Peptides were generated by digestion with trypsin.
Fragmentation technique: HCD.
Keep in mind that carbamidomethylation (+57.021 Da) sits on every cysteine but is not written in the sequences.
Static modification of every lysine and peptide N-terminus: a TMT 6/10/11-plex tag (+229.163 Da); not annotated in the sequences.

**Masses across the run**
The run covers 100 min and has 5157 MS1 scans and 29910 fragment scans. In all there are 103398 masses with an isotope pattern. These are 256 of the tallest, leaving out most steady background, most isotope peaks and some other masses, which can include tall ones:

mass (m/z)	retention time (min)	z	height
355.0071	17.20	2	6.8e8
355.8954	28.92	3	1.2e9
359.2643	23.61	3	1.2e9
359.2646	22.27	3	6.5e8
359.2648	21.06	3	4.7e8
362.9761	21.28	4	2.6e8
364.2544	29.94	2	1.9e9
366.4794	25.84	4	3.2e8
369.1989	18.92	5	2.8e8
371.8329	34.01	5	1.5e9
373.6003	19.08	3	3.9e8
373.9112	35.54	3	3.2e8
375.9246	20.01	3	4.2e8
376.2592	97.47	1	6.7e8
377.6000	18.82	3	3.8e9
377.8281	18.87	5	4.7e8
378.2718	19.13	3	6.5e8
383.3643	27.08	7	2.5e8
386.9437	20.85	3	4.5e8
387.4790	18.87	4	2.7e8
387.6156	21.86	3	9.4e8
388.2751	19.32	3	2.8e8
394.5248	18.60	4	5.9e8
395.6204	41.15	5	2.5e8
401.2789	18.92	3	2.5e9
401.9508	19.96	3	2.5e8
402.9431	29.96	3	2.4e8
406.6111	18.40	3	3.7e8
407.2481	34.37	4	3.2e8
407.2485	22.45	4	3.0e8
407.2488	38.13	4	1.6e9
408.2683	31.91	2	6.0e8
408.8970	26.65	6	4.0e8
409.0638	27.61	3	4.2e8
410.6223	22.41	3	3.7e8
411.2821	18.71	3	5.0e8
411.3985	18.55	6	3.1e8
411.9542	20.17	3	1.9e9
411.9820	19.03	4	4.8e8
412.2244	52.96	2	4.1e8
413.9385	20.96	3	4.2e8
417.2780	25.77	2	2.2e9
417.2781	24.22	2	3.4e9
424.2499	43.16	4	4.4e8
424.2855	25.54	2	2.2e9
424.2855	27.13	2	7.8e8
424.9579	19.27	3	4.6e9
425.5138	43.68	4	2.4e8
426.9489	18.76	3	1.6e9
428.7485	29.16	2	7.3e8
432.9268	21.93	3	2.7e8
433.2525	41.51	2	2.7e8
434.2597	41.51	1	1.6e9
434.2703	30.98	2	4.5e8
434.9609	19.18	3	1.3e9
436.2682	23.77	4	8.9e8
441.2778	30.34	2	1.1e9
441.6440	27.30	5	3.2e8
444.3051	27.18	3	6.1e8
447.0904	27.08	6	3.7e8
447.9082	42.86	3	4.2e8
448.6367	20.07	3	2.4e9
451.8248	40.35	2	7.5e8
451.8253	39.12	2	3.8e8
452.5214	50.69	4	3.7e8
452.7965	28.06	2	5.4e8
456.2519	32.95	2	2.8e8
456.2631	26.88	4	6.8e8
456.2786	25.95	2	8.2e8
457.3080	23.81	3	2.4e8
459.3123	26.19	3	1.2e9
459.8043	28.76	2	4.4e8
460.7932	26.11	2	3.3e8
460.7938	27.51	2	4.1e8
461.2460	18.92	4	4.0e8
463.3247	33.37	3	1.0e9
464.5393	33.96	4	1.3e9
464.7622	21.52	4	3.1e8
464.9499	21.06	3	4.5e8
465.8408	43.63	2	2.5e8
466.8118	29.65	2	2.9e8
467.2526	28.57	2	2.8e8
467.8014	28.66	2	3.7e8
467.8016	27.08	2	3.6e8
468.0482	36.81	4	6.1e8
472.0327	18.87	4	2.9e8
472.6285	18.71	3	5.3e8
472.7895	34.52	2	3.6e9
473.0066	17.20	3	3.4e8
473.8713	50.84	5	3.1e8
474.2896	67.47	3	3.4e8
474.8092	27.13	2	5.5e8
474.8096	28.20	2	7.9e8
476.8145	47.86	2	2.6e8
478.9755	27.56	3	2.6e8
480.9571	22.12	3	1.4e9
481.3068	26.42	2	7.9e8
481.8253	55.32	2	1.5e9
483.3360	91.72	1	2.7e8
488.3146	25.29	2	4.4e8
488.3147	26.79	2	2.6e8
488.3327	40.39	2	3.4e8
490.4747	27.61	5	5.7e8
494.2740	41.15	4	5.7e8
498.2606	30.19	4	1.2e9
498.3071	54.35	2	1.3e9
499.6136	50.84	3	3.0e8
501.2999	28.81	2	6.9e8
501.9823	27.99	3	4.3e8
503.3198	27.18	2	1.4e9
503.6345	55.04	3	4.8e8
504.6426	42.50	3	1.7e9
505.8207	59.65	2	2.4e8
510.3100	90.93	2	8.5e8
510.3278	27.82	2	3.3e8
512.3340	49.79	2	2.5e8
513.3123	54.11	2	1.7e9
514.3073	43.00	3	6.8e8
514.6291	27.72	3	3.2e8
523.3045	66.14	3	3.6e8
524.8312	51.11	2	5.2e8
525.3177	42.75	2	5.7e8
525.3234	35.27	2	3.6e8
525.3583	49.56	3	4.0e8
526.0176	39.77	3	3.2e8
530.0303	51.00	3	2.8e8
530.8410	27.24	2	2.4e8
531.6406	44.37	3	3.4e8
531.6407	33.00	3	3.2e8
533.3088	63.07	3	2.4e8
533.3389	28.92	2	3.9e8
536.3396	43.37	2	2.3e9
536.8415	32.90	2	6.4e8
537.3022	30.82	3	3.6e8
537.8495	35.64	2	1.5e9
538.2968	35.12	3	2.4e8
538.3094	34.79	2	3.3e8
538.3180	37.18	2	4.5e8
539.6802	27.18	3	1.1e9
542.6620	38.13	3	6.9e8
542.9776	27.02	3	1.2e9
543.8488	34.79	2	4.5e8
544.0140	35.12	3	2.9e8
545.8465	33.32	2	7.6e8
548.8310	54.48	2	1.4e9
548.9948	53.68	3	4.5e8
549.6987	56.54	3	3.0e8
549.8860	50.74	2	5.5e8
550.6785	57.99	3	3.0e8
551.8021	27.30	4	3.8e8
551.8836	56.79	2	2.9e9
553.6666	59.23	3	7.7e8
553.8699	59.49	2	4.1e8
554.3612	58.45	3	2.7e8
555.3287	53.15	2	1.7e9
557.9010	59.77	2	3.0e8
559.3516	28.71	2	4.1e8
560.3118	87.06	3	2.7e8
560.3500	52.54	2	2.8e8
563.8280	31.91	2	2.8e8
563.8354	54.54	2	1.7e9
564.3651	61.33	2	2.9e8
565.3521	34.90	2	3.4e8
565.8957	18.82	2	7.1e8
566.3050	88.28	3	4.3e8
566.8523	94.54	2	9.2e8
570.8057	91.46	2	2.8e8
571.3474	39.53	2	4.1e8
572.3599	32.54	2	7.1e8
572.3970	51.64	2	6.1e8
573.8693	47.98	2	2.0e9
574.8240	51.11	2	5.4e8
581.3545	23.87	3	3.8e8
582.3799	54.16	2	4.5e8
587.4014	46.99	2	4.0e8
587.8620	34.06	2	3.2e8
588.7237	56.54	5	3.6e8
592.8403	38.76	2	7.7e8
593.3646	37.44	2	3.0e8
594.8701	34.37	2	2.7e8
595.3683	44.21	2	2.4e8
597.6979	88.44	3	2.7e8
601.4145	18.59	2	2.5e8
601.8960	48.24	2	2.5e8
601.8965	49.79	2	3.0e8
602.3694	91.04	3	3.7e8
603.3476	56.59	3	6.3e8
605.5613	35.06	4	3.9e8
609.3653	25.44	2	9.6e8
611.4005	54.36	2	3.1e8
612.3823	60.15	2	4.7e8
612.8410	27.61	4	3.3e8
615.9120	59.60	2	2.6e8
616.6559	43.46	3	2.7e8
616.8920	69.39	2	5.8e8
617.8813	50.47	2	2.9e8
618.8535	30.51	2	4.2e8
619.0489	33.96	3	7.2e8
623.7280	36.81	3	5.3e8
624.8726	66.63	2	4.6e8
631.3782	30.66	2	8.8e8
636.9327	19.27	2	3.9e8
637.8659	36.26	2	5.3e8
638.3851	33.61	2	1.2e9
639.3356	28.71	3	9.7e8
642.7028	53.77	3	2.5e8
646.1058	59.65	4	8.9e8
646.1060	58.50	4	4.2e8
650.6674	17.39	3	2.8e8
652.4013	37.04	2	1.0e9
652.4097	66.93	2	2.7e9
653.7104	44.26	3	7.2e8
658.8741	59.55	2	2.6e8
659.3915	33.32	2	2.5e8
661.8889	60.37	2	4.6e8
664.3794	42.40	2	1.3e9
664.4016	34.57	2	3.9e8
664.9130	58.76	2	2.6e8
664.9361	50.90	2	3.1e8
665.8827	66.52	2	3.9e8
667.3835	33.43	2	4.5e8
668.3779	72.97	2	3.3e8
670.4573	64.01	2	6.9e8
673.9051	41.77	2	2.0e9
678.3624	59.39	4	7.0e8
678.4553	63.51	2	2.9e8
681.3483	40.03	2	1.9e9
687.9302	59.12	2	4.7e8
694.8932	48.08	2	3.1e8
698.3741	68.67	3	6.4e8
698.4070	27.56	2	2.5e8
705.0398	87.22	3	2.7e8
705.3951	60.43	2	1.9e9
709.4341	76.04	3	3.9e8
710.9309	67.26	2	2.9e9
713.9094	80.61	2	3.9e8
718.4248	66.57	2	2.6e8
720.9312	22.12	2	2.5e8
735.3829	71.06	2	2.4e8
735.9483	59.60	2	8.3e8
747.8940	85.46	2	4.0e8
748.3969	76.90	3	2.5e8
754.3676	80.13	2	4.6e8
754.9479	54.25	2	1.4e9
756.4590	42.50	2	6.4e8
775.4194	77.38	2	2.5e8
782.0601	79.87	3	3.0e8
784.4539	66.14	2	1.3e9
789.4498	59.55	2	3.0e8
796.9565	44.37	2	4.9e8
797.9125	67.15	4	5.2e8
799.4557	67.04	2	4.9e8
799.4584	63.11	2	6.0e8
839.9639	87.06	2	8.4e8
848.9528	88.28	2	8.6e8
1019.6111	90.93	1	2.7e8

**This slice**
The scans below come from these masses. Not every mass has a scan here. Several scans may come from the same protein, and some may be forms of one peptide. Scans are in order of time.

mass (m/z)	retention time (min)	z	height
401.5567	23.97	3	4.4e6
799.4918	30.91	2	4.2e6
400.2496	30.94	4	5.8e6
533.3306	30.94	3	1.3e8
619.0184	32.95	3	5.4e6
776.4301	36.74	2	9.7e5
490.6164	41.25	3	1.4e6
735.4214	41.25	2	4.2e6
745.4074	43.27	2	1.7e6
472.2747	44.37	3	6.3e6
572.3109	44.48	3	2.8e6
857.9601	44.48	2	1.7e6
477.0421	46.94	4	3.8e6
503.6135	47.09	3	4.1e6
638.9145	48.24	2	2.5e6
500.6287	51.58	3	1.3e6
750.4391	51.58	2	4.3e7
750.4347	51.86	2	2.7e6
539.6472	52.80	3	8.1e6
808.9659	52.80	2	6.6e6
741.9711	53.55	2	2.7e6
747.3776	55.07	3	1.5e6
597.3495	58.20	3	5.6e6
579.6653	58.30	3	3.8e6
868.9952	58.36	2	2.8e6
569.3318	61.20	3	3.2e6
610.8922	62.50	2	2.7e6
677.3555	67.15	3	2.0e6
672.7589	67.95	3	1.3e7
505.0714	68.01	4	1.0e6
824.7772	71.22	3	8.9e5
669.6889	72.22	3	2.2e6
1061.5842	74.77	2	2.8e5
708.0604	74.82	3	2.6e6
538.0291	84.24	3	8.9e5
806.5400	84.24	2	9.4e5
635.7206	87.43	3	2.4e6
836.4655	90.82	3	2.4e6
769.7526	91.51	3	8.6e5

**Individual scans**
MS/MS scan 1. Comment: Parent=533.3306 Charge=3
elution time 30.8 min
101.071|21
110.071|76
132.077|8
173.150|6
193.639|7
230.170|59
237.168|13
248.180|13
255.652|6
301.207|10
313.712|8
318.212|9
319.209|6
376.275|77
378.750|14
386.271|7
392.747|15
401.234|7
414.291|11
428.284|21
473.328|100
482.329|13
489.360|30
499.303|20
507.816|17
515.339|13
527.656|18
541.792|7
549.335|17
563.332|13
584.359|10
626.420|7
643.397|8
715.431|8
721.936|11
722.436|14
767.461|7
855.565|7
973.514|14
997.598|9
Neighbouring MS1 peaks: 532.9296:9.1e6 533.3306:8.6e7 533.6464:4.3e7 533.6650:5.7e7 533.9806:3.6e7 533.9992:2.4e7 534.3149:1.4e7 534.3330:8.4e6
Best hit: RLPTSVNQPK
Conf.: very high
Peak identities: 101.071 [imm(Q)], 193.639 [b1(2+)], 230.170 [whole tag], 237.168 [y2(2+)], 376.275 [y1], 386.271 [b1], 392.747 [b5(2+)], 473.328 [y2], 482.329 [b2-NH3], 499.303 [b7(2+)], 527.656 [precursor-NH3(3+)], 563.332 [b8(2+)], 584.359 [y3-NH3], 715.431 [y4], 767.461 [b5-NH3], 997.598 [b7]
Probable second peptide in the scan: ALTQTGGDHIK (3+), giving 414.291 [b2], 489.360 [y2], 515.339 [b3], 626.420 [y3], 643.397 [b4], 973.514 [b8]

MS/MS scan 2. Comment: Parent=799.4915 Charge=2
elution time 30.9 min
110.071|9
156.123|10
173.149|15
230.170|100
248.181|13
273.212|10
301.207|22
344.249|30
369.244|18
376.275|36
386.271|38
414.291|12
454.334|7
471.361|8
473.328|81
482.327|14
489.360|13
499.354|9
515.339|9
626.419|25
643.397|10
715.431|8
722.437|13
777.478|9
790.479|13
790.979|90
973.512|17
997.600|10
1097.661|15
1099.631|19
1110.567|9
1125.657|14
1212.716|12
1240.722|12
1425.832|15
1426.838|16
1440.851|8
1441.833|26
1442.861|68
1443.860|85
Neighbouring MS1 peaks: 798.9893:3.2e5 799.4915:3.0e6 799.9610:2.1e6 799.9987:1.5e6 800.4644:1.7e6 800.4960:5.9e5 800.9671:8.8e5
Same neutral mass as scan 1, at another charge and at about the same time. Recurring here: that scan's b1, b7, y1, y2 and y4.
Best hit: RLPTSVNQPK
Conf.: very high
Peak identities: 230.170 [whole tag], 376.275 [y1], 386.271 [b1], 471.361 [a2], 473.328 [y2], 482.327 [b2-NH3], 499.354 [b2], 715.431 [y4], 790.979 [precursor-NH3(2+)], 997.600 [b7], 1097.661 [a8], 1099.631 [y8], 1125.657 [b8], 1212.716 [y9]
Probable second peptide in the scan: ALTQTGGDHIK (2+), giving 414.291 [b2], 489.360 [y2], 515.339 [b3], 626.419 [y3], 643.397 [b4], 973.512 [b8], 1110.567 [b9]

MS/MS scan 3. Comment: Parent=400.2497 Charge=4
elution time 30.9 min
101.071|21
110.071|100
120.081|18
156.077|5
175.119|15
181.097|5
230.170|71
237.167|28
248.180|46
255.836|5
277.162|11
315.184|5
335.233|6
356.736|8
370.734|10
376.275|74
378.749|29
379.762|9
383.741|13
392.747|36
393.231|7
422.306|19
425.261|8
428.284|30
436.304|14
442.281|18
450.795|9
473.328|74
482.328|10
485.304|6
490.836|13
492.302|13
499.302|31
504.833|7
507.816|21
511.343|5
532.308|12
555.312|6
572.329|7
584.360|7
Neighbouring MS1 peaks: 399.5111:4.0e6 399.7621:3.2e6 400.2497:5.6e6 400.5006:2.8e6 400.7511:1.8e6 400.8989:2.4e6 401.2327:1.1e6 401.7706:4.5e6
The same neutral mass as scan 1, at another charge and at about the same time. Shared peaks include scan 1's b5(2+), b7(2+), y1, y2 and y2(2+).
Best hit: RLPTSVNQPK
Conf.: very high
Peak identities: 101.071 [imm(Q)], 230.170 [whole tag], 237.167 [y2(2+)], 376.275 [y1], 383.741 [b5-H2O(2+)], 392.747 [b5(2+)], 442.281 [b6(2+)], 473.328 [y2], 482.328 [b2-NH3], 499.302 [b7(2+)], 584.360 [y3-NH3]

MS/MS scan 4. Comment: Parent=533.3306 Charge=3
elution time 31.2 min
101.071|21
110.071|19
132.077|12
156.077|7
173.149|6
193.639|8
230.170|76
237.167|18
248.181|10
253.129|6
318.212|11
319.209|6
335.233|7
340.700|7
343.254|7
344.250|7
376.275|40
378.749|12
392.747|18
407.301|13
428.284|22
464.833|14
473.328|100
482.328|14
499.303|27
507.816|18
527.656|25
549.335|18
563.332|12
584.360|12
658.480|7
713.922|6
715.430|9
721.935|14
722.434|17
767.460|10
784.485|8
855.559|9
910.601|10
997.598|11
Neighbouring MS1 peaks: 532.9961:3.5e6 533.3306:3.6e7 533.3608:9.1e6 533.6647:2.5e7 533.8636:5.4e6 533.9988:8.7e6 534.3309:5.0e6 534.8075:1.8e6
The same precursor as scan 1 and at about the same time. The peaks in common include that scan's b5(2+), b7, b7(2+), b8(2+), y1, y2, y2(2+) and y4.
Best hit: RLPTSVNQPK
Conf.: very high
Peak identities: 101.071 [imm(Q)], 193.639 [b1(2+)], 230.170 [whole tag], 237.167 [y2(2+)], 376.275 [y1], 392.747 [b5(2+)], 473.328 [y2], 482.328 [b2-NH3], 499.303 [b7(2+)], 527.656 [precursor-NH3(3+)], 563.332 [b8(2+)], 584.360 [y3-NH3], 715.430 [y4], 767.460 [b5-NH3], 784.485 [b5], 997.598 [b7]

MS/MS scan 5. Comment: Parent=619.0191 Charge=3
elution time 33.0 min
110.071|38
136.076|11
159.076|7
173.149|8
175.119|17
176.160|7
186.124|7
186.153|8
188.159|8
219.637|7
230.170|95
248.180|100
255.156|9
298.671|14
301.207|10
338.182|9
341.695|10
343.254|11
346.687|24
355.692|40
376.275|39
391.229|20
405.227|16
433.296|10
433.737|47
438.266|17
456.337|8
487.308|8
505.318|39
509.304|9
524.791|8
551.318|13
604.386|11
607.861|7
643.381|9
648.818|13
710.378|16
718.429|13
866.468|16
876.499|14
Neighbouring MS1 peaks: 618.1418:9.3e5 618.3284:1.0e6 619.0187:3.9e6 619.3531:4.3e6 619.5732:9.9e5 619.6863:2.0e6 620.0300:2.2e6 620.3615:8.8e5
Best hit: AHASNVGISANVEK
Conf.: very high
Peak identities: 110.071 [imm(H)], 159.076 [int(AS)], 219.637 [b2(2+)], 230.170 [whole tag], 255.156 [b3(2+)], 298.671 [b4(2+)], 301.207 [b1], 346.687 [b5-H2O(2+)], 355.692 [b5(2+)], 376.275 [y1], 405.227 [b6(2+)], 433.737 [b7(2+)], 438.266 [b2], 487.308 [y2-H2O], 505.318 [y2], 509.304 [b3], 524.791 [b9-H2O(2+)], 604.386 [y3], 710.378 [b5], 718.429 [y4], 866.468 [b7], 876.499 [y6]

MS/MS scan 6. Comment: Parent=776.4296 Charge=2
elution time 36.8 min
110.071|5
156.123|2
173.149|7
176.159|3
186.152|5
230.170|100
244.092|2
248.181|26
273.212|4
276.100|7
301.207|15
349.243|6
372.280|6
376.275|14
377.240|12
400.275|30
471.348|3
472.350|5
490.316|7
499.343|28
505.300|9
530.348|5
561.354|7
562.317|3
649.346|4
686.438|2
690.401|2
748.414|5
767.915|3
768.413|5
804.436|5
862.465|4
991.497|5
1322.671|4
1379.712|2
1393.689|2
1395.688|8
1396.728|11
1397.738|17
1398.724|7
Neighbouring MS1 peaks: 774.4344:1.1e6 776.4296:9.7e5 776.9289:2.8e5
Best hit: FQGSVNEANK
Conf.: very high
Peak identities: 230.170 [whole tag], 349.243 [a1], 376.275 [y1], 377.240 [b1], 490.316 [y2], 505.300 [b2], 561.354 [y3], 562.317 [b3], 649.346 [b4], 690.401 [y4], 748.414 [b5], 767.915 [precursor-NH3(2+)], 804.436 [y5], 862.465 [b6], 991.497 [b7]

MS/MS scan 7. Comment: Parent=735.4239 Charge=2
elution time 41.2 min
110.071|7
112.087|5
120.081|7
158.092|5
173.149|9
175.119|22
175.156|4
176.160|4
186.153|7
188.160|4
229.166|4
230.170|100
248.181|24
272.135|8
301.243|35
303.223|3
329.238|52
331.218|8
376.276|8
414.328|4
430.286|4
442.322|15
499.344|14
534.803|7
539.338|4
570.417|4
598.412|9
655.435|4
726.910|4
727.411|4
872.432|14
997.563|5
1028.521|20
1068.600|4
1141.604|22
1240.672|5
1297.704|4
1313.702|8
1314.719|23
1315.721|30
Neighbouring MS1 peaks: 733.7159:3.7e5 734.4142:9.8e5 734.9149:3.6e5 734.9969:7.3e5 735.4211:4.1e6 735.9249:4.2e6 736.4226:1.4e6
Best hit: VIGVGGGGGNAINR
Conf.: very high
Peak identities: 112.087 [imm(R-NH3)], 158.092 [y1-NH3], 175.119 [y1], 230.170 [whole tag], 272.135 [y2-NH3], 301.243 [a1], 329.238 [b1], 414.328 [a2], 442.322 [b2], 499.344 [b3], 570.417 [a4], 598.412 [b4], 655.435 [b5], 726.910 [precursor-NH3(2+)], 727.411 [precursor-NH3(2+) isotope], 872.432 [y10], 997.563 [b10], 1028.521 [y12], 1068.600 [b11], 1141.604 [y13]

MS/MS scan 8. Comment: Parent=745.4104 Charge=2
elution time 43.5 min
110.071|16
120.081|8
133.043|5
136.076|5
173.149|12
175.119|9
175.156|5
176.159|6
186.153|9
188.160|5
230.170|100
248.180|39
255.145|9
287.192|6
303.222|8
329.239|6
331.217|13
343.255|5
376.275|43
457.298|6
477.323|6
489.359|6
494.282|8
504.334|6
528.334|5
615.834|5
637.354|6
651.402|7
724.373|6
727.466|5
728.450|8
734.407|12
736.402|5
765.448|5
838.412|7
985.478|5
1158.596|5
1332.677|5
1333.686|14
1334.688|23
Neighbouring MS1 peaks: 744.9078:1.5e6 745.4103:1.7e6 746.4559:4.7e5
Best hit: TYTENFQK isolated at M+1
Conf.: very high
Peak identities: 120.081 [imm(F)], 136.076 [imm(Y)], 230.170 [whole tag], 303.222 [a1], 331.217 [b1], 376.275 [y1], 494.282 [b2], 504.334 [y2], 651.402 [y3], 724.373 [b4], 736.402 [precursor-NH3(2+)], 765.448 [y4], 838.412 [b5], 985.478 [b6], 1158.596 [y7]

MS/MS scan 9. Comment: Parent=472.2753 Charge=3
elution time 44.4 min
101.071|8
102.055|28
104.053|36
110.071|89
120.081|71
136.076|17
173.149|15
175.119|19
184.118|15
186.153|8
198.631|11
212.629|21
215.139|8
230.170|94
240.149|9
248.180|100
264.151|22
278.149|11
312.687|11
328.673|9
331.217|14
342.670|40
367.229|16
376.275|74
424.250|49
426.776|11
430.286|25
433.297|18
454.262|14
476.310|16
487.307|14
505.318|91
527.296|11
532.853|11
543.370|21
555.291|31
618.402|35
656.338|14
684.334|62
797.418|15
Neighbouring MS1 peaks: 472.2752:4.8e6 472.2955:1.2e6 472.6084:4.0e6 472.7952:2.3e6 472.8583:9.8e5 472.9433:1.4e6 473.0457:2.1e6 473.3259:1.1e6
Best hit: HGMELLEK
Conf.: very high
Peak identities: 102.055 [imm(E)], 104.053 [imm(M)], 110.071 [imm(H)], 184.118 [b1(2+)], 212.629 [b2(2+)], 230.170 [whole tag], 278.149 [b3(2+)], 342.670 [b4(2+)], 367.229 [b1], 376.275 [y1], 424.250 [b2], 487.307 [y2-H2O], 505.318 [y2], 527.296 [a3], 555.291 [b3], 618.402 [y3], 656.338 [a4], 684.334 [b4], 797.418 [b5]

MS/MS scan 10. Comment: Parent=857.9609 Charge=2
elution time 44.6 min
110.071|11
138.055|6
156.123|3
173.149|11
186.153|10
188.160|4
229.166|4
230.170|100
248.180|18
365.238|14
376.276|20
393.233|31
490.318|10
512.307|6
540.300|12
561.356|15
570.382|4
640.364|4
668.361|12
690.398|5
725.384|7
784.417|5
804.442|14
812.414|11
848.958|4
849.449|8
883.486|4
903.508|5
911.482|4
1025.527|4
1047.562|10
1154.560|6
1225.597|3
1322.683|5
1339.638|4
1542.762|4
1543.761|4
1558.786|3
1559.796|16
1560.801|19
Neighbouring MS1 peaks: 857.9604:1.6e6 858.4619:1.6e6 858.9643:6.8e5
Compared with scan 6, this peptide measures about 163.06 Da heavier. Recurring here: scan 6's y1, y2, y3, y4 and y5. Moved by the same mass: that scan's b1 to 540.300 (b2 here), b2 to 668.361 (b3 here), b3 to 725.384 (b4 here), b4 to 812.414 (b5 here), b5 to 911.482 (b6 here).
Best hit: YFQGSVNEANK
Conf.: very high
Peak identities: 230.170 [whole tag], 365.238 [a1], 376.276 [y1], 393.233 [b1], 490.318 [y2], 512.307 [a2], 540.300 [b2], 561.356 [y3], 640.364 [a3], 668.361 [b3], 690.398 [y4], 725.384 [b4], 784.417 [a5], 804.442 [y5], 812.414 [b5], 848.958 [precursor-H2O(2+)], 849.449 [precursor-NH3(2+)], 883.486 [a6], 903.508 [y6], 911.482 [b6], 1025.527 [b7], 1047.562 [y8], 1154.560 [b8], 1225.597 [b9], 1322.683 [y10], 1339.638 [b10]

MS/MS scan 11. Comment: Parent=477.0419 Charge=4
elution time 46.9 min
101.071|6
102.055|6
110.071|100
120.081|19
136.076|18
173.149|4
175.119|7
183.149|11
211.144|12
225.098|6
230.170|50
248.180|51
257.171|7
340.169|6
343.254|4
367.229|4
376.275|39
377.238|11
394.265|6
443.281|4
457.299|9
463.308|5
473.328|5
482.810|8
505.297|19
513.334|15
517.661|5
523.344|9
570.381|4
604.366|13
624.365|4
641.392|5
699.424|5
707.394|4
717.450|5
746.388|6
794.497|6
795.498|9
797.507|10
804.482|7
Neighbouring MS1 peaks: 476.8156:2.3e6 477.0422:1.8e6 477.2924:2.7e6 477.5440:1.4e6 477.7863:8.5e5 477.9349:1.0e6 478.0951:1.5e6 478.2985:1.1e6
Best hit: FQVISHPLIQHK
Conf.: very high
Peak identities: 101.071 [imm(Q)], 110.071 [imm(H)], 120.081 [imm(F)], 183.149 [int(PL-CO)], 211.144 [int(PL)], 225.098 [int(SH)], 230.170 [whole tag], 257.171 [y2(2+)], 376.275 [y1], 377.238 [b1], 482.810 [y6(2+)], 505.297 [b2], 513.334 [y2], 604.366 [b3], 624.365 [y3-NH3], 641.392 [y3], 717.450 [b4], 804.482 [b5]

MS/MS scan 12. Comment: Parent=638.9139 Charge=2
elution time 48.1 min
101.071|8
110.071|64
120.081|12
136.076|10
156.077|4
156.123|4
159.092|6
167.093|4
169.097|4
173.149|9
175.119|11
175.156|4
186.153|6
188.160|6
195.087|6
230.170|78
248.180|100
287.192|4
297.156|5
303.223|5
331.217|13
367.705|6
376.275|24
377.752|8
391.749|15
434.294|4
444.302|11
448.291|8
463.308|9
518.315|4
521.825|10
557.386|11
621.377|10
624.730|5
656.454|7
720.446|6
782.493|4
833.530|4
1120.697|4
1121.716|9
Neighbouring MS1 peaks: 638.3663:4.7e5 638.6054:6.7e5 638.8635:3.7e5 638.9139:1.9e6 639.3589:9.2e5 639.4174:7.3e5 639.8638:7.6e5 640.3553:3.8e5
Best hit: TLLVSASK
Conf.: very high
Peak identities: 230.170 [whole tag], 303.223 [a1], 331.217 [b1], 376.275 [y1], 444.302 [b2], 463.308 [y2], 557.386 [b3], 621.377 [y4], 656.454 [b4], 720.446 [y5], 833.530 [y6]

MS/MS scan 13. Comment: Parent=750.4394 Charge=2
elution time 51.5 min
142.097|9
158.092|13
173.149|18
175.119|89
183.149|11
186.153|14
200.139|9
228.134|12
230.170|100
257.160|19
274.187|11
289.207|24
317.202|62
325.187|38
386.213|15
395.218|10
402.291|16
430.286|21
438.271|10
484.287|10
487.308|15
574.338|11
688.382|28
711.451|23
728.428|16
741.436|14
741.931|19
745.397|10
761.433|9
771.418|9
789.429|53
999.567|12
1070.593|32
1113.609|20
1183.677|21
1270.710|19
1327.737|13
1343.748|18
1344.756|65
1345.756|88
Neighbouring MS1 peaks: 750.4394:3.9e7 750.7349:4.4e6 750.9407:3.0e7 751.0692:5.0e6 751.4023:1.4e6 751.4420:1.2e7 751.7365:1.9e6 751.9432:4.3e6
Best hit: SLGSNTPINIVR
Conf.: very high
Peak identities: 158.092 [y1-NH3], 175.119 [y1], 200.139 [int(IN-CO)], 228.134 [int(IN)], 230.170 [whole tag], 257.160 [y2-NH3], 274.187 [y2], 289.207 [a1], 317.202 [b1], 325.187 [int(PIN)], 402.291 [a2], 430.286 [b2], 438.271 [int(PINI)], 484.287 [y4-NH3], 487.308 [b3], 574.338 [b4], 688.382 [b5], 711.451 [y6], 741.436 [precursor-H2O(2+)], 741.931 [precursor-NH3(2+)], 761.433 [a6], 771.418 [b6-H2O], 789.429 [b6], 999.567 [b8], 1070.593 [y10], 1113.609 [b9], 1183.677 [y11]

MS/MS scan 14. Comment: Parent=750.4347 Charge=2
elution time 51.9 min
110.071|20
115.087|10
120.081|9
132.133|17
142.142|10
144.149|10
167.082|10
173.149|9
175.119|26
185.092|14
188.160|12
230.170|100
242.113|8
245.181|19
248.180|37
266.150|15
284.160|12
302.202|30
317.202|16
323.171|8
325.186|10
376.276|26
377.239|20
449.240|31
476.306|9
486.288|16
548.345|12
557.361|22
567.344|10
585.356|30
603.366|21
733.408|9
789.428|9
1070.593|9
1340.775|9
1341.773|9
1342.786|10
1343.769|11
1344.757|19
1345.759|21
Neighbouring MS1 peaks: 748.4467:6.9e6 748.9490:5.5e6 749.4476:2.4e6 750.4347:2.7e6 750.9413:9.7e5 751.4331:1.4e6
The same precursor as scan 13 and at about the same time. Recurring here: scan 13's b1, b6, y1 and y10.
Best hit: SLGSNTPINIVR
Conf.: high
Peak identities: 175.119 [y1], 230.170 [whole tag], 317.202 [b1], 789.428 [b6], 1070.593 [y10]

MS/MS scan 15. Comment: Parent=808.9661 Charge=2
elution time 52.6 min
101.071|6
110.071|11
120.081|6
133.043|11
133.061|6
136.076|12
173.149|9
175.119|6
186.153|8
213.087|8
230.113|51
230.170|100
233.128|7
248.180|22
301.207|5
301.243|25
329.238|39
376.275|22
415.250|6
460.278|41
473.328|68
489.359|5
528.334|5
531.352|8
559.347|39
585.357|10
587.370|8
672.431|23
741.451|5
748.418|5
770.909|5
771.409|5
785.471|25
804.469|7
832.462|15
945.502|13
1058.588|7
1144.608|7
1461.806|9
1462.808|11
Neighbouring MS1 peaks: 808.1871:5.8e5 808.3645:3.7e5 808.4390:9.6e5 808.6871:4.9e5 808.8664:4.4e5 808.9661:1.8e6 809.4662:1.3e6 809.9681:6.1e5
Best hit: VMVICPTNPK
Conf.: very high
Peak identities: 133.043 [imm(C(cam))], 230.170 [whole tag], 301.243 [a1], 329.238 [b1], 376.275 [y1], 460.278 [b2], 473.328 [y2], 531.352 [a3], 559.347 [b3], 587.370 [y3], 672.431 [b4], 785.471 [y5], 804.469 [a5], 832.462 [b5], 945.502 [y6], 1058.588 [y7], 1144.608 [b8]

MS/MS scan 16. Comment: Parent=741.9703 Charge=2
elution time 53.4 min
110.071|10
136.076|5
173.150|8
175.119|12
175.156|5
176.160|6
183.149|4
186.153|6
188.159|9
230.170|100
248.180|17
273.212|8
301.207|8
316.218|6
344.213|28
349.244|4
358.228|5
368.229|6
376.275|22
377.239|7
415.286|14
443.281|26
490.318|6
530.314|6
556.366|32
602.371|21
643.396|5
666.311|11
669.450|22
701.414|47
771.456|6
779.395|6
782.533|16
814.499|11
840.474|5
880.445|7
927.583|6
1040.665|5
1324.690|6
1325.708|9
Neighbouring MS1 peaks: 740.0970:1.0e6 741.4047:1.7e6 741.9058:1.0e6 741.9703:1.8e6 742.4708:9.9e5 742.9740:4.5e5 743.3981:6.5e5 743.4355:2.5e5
Best hit: NVIILPNNK
Conf.: very high
Peak identities: 230.170 [whole tag], 316.218 [a1], 344.213 [b1], 376.275 [y1], 415.286 [a2], 443.281 [b2], 490.318 [y2], 556.366 [b3], 669.450 [b4], 701.414 [y4], 782.533 [b5], 814.499 [y5], 927.583 [y6], 1040.665 [y7]
Probable second peptide in the scan: FCELTPEK (2+), giving 602.371 [y3], 666.311 [b3], 779.395 [b4], 880.445 [b5]

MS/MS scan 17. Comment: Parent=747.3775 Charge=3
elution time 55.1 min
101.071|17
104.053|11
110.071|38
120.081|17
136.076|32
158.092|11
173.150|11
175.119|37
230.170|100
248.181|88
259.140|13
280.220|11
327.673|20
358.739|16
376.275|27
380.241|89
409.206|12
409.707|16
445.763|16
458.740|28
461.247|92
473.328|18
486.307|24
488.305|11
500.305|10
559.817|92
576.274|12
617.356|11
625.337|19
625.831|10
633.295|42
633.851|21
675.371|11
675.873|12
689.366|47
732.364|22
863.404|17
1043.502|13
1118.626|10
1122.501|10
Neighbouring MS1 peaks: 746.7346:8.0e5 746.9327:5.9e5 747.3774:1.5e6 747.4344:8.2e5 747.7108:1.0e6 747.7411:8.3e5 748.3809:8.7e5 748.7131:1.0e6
Best hit: KGDMLDMQMVGN[+0.9840]GQTR
Conf.: very high
Peak identities: 101.071 [imm(Q)], 104.053 [imm(M)], 158.092 [y1-NH3], 175.119 [y1], 230.170 [whole tag], 259.140 [y2-NH3], 380.241 [b3(2+)], 445.763 [b4(2+)], 461.247 [y4], 559.817 [b6(2+)], 576.274 [y5], 625.337 [b7(2+)], 633.295 [y6], 689.366 [b8(2+)], 732.364 [y7], 863.404 [y8], 1118.626 [b6], 1122.501 [y10]

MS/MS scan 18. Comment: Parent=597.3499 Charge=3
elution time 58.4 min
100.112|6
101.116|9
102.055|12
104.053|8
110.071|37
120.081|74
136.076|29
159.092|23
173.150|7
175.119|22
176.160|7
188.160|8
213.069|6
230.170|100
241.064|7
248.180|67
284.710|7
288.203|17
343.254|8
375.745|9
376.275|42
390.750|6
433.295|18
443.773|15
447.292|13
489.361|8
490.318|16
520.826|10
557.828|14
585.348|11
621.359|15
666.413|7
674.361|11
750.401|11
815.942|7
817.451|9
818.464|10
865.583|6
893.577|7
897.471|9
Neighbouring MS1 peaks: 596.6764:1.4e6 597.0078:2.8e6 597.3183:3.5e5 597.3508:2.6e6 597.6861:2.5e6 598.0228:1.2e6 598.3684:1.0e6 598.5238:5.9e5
Best hit: RPLSPLFEMNK
Conf.: very high
Peak identities: 102.055 [imm(E)], 104.053 [imm(M)], 120.081 [imm(F)], 230.170 [whole tag], 376.275 [y1], 390.750 [b5(2+)], 447.292 [b6(2+)], 490.318 [y2], 520.826 [b7(2+)], 585.348 [b8(2+)], 621.359 [y3], 666.413 [b4-NH3], 750.401 [y4], 865.583 [a6], 893.577 [b6], 897.471 [y5]

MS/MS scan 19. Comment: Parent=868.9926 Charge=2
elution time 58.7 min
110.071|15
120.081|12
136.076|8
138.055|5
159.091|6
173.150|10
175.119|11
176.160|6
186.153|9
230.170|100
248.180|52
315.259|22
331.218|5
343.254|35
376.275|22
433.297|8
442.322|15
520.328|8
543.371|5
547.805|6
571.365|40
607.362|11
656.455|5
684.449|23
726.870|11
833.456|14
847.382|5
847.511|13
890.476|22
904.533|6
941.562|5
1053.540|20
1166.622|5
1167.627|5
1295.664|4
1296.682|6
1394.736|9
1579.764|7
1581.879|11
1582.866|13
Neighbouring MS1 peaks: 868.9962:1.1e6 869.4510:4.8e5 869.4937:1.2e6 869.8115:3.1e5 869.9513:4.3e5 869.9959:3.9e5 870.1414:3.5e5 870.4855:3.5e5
Best hit: IVEIYGPESSGK
Conf.: very high
Peak identities: 136.076 [imm(Y)], 230.170 [whole tag], 315.259 [a1], 343.254 [b1], 376.275 [y1], 433.297 [y2], 442.322 [b2], 520.328 [y3], 543.371 [a3], 571.365 [b3], 607.362 [y4], 656.455 [a4], 684.449 [b4], 833.456 [y6], 847.511 [b5], 890.476 [y7], 904.533 [b6], 1053.540 [y8], 1166.622 [y9], 1167.627 [y9 isotope], 1295.664 [y10], 1394.736 [y11]

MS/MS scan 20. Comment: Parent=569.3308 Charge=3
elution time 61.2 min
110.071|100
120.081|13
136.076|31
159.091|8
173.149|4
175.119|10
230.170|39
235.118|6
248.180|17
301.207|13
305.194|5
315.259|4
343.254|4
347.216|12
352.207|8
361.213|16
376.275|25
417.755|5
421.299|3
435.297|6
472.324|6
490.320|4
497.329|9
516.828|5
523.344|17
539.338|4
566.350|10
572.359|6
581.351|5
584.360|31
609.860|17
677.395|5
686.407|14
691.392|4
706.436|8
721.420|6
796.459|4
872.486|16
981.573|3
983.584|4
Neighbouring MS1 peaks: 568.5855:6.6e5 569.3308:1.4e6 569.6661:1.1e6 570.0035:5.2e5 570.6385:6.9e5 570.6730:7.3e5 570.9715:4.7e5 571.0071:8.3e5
Best hit: APVSHIWYFK
Conf.: very high
Peak identities: 110.071 [imm(H)], 120.081 [imm(F)], 136.076 [imm(Y)], 159.091 [imm(W)], 230.170 [whole tag], 301.207 [b1], 352.207 [b5-H2O(2+)], 361.213 [b5(2+)], 376.275 [y1], 417.755 [b6(2+)], 497.329 [b3], 523.344 [y2], 566.350 [b4-H2O], 584.360 [b4], 686.407 [y3], 721.420 [b5], 872.486 [y4]

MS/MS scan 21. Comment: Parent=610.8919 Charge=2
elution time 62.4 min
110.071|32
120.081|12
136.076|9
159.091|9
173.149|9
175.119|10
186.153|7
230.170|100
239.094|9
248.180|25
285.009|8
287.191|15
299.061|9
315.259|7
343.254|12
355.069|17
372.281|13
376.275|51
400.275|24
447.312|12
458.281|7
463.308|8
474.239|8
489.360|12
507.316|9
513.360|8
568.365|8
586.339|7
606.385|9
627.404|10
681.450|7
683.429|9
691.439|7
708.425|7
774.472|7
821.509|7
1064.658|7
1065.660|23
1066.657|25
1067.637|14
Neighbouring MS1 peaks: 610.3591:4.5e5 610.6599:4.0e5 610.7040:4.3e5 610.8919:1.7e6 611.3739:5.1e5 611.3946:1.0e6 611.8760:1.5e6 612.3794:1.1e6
Best hit: GILNFAK
Conf.: very high
Peak identities: 120.081 [imm(F)], 230.170 [whole tag], 287.191 [b1], 372.281 [a2], 376.275 [y1], 400.275 [b2], 447.312 [y2], 513.360 [b3], 627.404 [b4], 708.425 [y4], 774.472 [b5], 821.509 [y5]

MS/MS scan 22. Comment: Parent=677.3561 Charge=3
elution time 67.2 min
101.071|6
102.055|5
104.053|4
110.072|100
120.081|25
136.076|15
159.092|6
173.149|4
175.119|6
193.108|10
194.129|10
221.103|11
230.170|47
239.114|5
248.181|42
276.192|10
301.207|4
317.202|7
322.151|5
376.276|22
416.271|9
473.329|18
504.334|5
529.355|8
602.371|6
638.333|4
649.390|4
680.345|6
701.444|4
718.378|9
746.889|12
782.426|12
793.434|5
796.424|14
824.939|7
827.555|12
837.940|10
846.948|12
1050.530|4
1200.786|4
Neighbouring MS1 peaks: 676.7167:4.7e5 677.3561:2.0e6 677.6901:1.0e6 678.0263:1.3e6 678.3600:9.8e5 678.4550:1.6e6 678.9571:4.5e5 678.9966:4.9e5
Best hit: EAYSLQEVMYNPK
Conf.: low
Other possibilities: SVIPGEGGPGQGSPRSYR (very low)
Different peptides fit this precursor.
Peak identities for the leading candidate: 101.071 [imm(Q)], 102.055 [imm(E)], 104.053 [imm(M)], 136.076 [imm(Y)], 230.170 [whole tag], 376.276 [y1], 473.329 [y2], 680.345 [b4], 793.434 [b5], 1050.530 [b7]

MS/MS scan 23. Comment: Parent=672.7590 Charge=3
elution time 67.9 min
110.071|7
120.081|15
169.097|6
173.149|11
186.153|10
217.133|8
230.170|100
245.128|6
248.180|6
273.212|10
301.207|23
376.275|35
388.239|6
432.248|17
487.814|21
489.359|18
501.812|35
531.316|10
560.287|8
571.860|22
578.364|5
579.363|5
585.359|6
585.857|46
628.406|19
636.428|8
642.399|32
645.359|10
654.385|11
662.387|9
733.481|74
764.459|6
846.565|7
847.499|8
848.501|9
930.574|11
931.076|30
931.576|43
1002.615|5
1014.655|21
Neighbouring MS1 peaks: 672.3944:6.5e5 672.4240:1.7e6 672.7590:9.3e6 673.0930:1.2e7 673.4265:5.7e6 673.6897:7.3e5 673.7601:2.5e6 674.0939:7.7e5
Best hit: AMVNKPALPFLK
Conf.: very high
Peak identities: 120.081 [imm(F)], 169.097 [int(PA)], 217.133 [int(PF-CO)], 230.170 [whole tag], 245.128 [int(PF)], 273.212 [a1], 301.207 [b1], 376.275 [y1], 432.248 [b2], 489.359 [y2], 501.812 [b5(2+)], 531.316 [b3], 585.857 [b7(2+)], 636.428 [y3], 642.399 [b8(2+)], 645.359 [b4], 733.481 [y4], 764.459 [b10(2+)], 846.565 [y5], 1002.615 [b5], 1014.655 [y7]

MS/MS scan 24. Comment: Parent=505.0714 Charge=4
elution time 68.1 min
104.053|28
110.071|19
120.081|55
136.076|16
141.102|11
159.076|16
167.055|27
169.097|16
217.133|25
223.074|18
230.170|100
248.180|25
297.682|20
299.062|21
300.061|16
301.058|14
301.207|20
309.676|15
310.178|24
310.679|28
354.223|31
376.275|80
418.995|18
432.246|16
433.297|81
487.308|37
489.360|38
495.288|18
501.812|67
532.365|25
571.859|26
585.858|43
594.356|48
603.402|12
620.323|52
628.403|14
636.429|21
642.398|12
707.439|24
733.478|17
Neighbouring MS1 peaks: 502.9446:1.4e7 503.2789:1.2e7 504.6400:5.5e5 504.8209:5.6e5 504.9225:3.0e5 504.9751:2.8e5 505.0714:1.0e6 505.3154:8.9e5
Best hit: AMVNKPALPFLK isolated at M+1
Conf.: very high
Peak identities: 104.053 [imm(M)], 120.081 [imm(F)], 230.170 [whole tag], 301.207 [b1], 376.275 [y1], 432.246 [b2], 489.360 [y2], 501.812 [b5(2+)], 585.858 [b7(2+)], 636.429 [y3], 642.398 [b8(2+)], 733.478 [y4]

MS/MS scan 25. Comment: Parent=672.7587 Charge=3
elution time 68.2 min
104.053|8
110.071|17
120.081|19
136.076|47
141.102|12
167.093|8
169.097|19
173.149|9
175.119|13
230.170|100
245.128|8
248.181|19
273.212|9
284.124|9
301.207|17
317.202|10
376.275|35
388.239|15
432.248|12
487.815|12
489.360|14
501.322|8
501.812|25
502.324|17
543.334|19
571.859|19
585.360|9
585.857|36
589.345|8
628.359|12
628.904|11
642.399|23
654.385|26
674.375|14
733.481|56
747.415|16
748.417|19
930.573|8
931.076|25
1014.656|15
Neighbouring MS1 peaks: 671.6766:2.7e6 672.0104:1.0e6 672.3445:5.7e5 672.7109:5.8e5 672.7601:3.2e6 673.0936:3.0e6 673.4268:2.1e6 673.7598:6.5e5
Same precursor as scan 23 and at about the same time. The peaks in common include that scan's b2, b5(2+), b7(2+), b8(2+), y1, y2, y4 and y7.
Best hit: AMVNKPALPFLK
Conf.: very high
Peak identities: 104.053 [imm(M)], 120.081 [imm(F)], 230.170 [whole tag], 273.212 [a1], 301.207 [b1], 376.275 [y1], 432.248 [b2], 489.360 [y2], 501.812 [b5(2+)], 585.857 [b7(2+)], 642.399 [b8(2+)], 733.481 [y4], 1014.656 [y7]

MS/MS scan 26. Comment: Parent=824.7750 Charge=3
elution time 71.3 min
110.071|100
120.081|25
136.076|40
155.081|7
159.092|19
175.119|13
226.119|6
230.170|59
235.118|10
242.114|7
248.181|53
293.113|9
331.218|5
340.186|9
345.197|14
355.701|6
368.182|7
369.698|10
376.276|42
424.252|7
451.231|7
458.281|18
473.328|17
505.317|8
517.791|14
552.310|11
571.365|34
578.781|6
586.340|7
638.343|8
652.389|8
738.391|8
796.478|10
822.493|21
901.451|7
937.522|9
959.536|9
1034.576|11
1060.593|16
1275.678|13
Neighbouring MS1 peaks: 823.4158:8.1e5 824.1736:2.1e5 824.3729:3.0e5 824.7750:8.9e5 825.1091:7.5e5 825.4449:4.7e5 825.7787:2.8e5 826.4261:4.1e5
Best hit: DLLPAGYTHPGSPN[+0.9840]GLFEK
Conf.: very high
Peak identities: 110.071 [imm(H)], 120.081 [imm(F)], 136.076 [imm(Y)], 155.081 [int(PG)], 226.119 [int(PAG)], 230.170 [whole tag], 235.118 [int(HP)], 242.114 [int(PGS)], 345.197 [b1], 376.276 [y1], 458.281 [b2], 505.317 [y2], 517.791 [y7(2+)], 571.365 [b3], 638.343 [y10(2+)], 652.389 [y3], 796.478 [b6], 822.493 [y5], 937.522 [y6], 959.536 [b7], 1034.576 [y7], 1060.593 [b8], 1275.678 [y10]

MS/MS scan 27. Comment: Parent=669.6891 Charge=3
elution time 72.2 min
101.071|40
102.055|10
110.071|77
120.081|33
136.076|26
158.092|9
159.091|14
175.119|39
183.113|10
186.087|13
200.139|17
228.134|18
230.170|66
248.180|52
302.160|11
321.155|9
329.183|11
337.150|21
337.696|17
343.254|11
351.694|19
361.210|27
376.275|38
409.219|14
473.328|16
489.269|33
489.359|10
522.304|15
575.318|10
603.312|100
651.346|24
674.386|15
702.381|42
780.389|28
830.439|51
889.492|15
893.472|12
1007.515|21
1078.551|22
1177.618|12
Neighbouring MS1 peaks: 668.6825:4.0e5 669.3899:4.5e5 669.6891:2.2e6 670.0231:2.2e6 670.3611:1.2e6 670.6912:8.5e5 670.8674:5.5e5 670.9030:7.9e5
Best hit: MQNVQVANLEEIAYR
Conf.: very high
Peak identities: 101.071 [imm(Q)], 102.055 [imm(E)], 136.076 [imm(Y)], 158.092 [y1-NH3], 175.119 [y1], 186.087 [int(AN)], 200.139 [int(VQ-CO)], 228.134 [int(VQ)], 230.170 [whole tag], 321.155 [y2-NH3], 361.210 [b1], 409.219 [y3], 489.269 [b2], 522.304 [y4], 575.318 [a3], 603.312 [b3], 651.346 [y5], 674.386 [a4], 702.381 [b4], 780.389 [y6], 830.439 [b5], 893.472 [y7], 1007.515 [y8], 1078.551 [y9], 1177.618 [y10]

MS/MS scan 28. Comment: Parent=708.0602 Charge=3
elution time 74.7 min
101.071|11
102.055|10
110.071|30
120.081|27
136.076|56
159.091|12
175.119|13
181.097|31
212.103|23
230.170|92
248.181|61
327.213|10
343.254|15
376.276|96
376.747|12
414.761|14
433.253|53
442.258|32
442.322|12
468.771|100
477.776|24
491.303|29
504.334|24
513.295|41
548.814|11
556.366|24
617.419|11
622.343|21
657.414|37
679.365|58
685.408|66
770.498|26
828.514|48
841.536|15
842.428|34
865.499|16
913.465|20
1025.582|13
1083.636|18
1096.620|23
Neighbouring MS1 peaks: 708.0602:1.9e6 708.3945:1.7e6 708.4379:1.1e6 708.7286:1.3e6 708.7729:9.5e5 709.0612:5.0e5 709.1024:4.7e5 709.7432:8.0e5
Best hit: IVNEPTAAALAYGMDK
Conf.: very high
Peak identities: 102.055 [imm(E)], 136.076 [imm(Y)], 230.170 [whole tag], 343.254 [b1], 376.276 [y1], 442.322 [b2], 491.303 [y2], 556.366 [b3], 622.343 [y3], 657.414 [a4], 679.365 [y4], 685.408 [b4], 842.428 [y5], 865.499 [b6-H2O], 913.465 [y6], 1025.582 [b8], 1096.620 [b9]

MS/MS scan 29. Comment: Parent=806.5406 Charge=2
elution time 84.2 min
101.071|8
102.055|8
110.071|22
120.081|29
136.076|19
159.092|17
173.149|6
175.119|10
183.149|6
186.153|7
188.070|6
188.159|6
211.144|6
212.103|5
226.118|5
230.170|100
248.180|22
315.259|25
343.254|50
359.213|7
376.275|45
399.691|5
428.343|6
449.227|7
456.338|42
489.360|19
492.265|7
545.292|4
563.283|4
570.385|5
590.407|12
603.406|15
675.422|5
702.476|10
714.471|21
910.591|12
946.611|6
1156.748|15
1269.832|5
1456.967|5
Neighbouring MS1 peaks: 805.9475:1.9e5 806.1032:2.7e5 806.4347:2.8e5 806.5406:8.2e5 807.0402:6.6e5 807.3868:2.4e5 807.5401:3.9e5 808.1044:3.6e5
Best hit: ILPIGSVITLK
Conf.: high
Peak identities: 230.170 [whole tag], 315.259 [a1], 343.254 [b1], 376.275 [y1], 428.343 [a2], 456.338 [b2], 489.360 [y2], 590.407 [y3], 946.611 [y7], 1156.748 [y9], 1269.832 [y10]

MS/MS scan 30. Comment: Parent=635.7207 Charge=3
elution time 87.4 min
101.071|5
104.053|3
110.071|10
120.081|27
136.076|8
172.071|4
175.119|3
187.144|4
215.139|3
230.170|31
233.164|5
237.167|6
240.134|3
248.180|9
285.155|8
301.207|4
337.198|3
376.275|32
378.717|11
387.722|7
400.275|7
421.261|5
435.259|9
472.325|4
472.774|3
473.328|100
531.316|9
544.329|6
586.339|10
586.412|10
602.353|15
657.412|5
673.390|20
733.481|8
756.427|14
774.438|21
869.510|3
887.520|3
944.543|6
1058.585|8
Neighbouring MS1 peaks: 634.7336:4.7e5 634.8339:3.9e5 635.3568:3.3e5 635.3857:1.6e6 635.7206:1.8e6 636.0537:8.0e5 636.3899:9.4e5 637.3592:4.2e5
Best hit: AVMAATLGNLFIPK isolated at M+1
Conf.: very high
Peak identities: 104.053 [imm(M)], 120.081 [imm(F)], 172.071 [int(GN)], 187.144 [int(TL-CO)], 215.139 [int(TL)], 230.170 [whole tag], 237.167 [y2(2+)], 285.155 [int(LGN)], 301.207 [b1], 376.275 [y1], 400.275 [b2], 473.328 [y2], 531.316 [b3], 586.412 [y3], 602.353 [b4], 673.390 [b5], 733.481 [y4], 756.427 [b6-H2O], 774.438 [b6], 869.510 [b7-H2O], 887.520 [b7], 944.543 [b8], 1058.585 [b9]

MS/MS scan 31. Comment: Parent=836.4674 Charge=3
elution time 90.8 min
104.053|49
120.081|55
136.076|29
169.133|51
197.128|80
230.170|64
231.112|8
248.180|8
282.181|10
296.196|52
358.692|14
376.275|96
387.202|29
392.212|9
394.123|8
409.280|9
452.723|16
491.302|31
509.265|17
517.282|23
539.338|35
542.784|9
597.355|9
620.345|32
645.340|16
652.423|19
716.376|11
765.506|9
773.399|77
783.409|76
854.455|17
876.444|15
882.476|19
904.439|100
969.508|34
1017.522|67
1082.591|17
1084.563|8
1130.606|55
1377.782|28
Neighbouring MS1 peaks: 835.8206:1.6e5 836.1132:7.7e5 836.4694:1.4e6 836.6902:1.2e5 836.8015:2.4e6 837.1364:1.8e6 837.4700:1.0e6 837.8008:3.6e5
Best hit: TADQAGMIIPVVISVYEDK
Conf.: very high
Peak identities: 104.053 [imm(M)], 136.076 [imm(Y)], 169.133 [int(PV-CO)], 197.128 [int(PV)], 230.170 [whole tag], 296.196 [int(PVV)], 376.275 [y1], 392.212 [y4(2+)], 409.280 [int(IPVV)], 491.302 [y2], 517.282 [b3], 620.345 [y3], 645.340 [b4], 716.376 [b5], 773.399 [b6], 783.409 [y4], 876.444 [a7], 882.476 [y5], 904.439 [b7], 969.508 [y6], 1017.522 [b8], 1082.591 [y7], 1130.606 [b9], 1377.782 [y10]

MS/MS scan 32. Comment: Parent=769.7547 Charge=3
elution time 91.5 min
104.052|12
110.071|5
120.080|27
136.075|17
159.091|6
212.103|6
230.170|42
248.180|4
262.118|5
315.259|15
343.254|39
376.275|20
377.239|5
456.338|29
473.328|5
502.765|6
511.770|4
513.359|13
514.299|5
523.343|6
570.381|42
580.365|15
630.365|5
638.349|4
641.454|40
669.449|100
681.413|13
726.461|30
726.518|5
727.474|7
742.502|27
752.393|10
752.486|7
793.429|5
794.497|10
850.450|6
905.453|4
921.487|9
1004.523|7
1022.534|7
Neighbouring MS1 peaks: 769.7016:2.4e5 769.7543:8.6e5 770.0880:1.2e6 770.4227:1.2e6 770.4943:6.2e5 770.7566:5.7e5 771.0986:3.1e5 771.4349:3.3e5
Best hit: IAESYGATMFNVLTGFK
Conf.: very high
Peak identities: 104.052 [imm(M)], 120.080 [imm(F)], 136.075 [imm(Y)], 230.170 [whole tag], 315.259 [a1], 343.254 [b1], 376.275 [y1], 523.343 [y2], 580.365 [y3], 630.365 [b4], 681.413 [y4], 793.429 [b5], 794.497 [y5], 850.450 [b6], 921.487 [b7], 1004.523 [b8-H2O], 1022.534 [b8]

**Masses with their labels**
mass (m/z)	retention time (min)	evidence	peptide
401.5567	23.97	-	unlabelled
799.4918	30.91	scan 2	RLPTSVNQPK
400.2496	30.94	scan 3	RLPTSVNQPK
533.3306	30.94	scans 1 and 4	RLPTSVNQPK
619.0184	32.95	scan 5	AHASNVGISANVEK
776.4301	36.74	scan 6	FQGSVNEANK
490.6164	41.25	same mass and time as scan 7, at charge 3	VIGVGGGGGNAINR
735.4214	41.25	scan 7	VIGVGGGGGNAINR
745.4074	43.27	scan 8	TYTENFQK isolated at M+1
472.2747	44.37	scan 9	HGMELLEK
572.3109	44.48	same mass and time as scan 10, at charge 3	YFQGSVNEANK
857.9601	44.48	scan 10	YFQGSVNEANK
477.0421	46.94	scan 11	FQVISHPLIQHK
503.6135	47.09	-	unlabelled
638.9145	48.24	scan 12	TLLVSASK
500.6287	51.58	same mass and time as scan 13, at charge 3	SLGSNTPINIVR
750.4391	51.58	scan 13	SLGSNTPINIVR
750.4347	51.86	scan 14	SLGSNTPINIVR
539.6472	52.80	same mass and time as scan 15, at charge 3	VMVICPTNPK
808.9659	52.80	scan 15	VMVICPTNPK
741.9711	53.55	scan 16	NVIILPNNK
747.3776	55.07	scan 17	KGDMLDMQMVGN[+0.9840]GQTR
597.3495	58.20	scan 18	RPLSPLFEMNK
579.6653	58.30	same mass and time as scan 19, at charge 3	IVEIYGPESSGK
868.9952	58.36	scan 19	IVEIYGPESSGK
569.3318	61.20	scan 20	APVSHIWYFK
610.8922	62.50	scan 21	GILNFAK
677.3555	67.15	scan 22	EAYSLQEVMYNPK (uncertain)
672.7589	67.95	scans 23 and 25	AMVNKPALPFLK
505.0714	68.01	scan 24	AMVNKPALPFLK isolated at M+1
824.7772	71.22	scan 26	DLLPAGYTHPGSPN[+0.9840]GLFEK
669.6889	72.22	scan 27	MQNVQVANLEEIAYR
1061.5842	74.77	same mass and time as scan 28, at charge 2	IVNEPTAAALAYGMDK
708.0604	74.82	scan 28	IVNEPTAAALAYGMDK
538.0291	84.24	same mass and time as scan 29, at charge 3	ILPIGSVITLK
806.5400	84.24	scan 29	ILPIGSVITLK
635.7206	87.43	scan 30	AVMAATLGNLFIPK isolated at M+1
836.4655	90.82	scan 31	TADQAGMIIPVVISVYEDK
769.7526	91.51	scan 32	IAESYGATMFNVLTGFK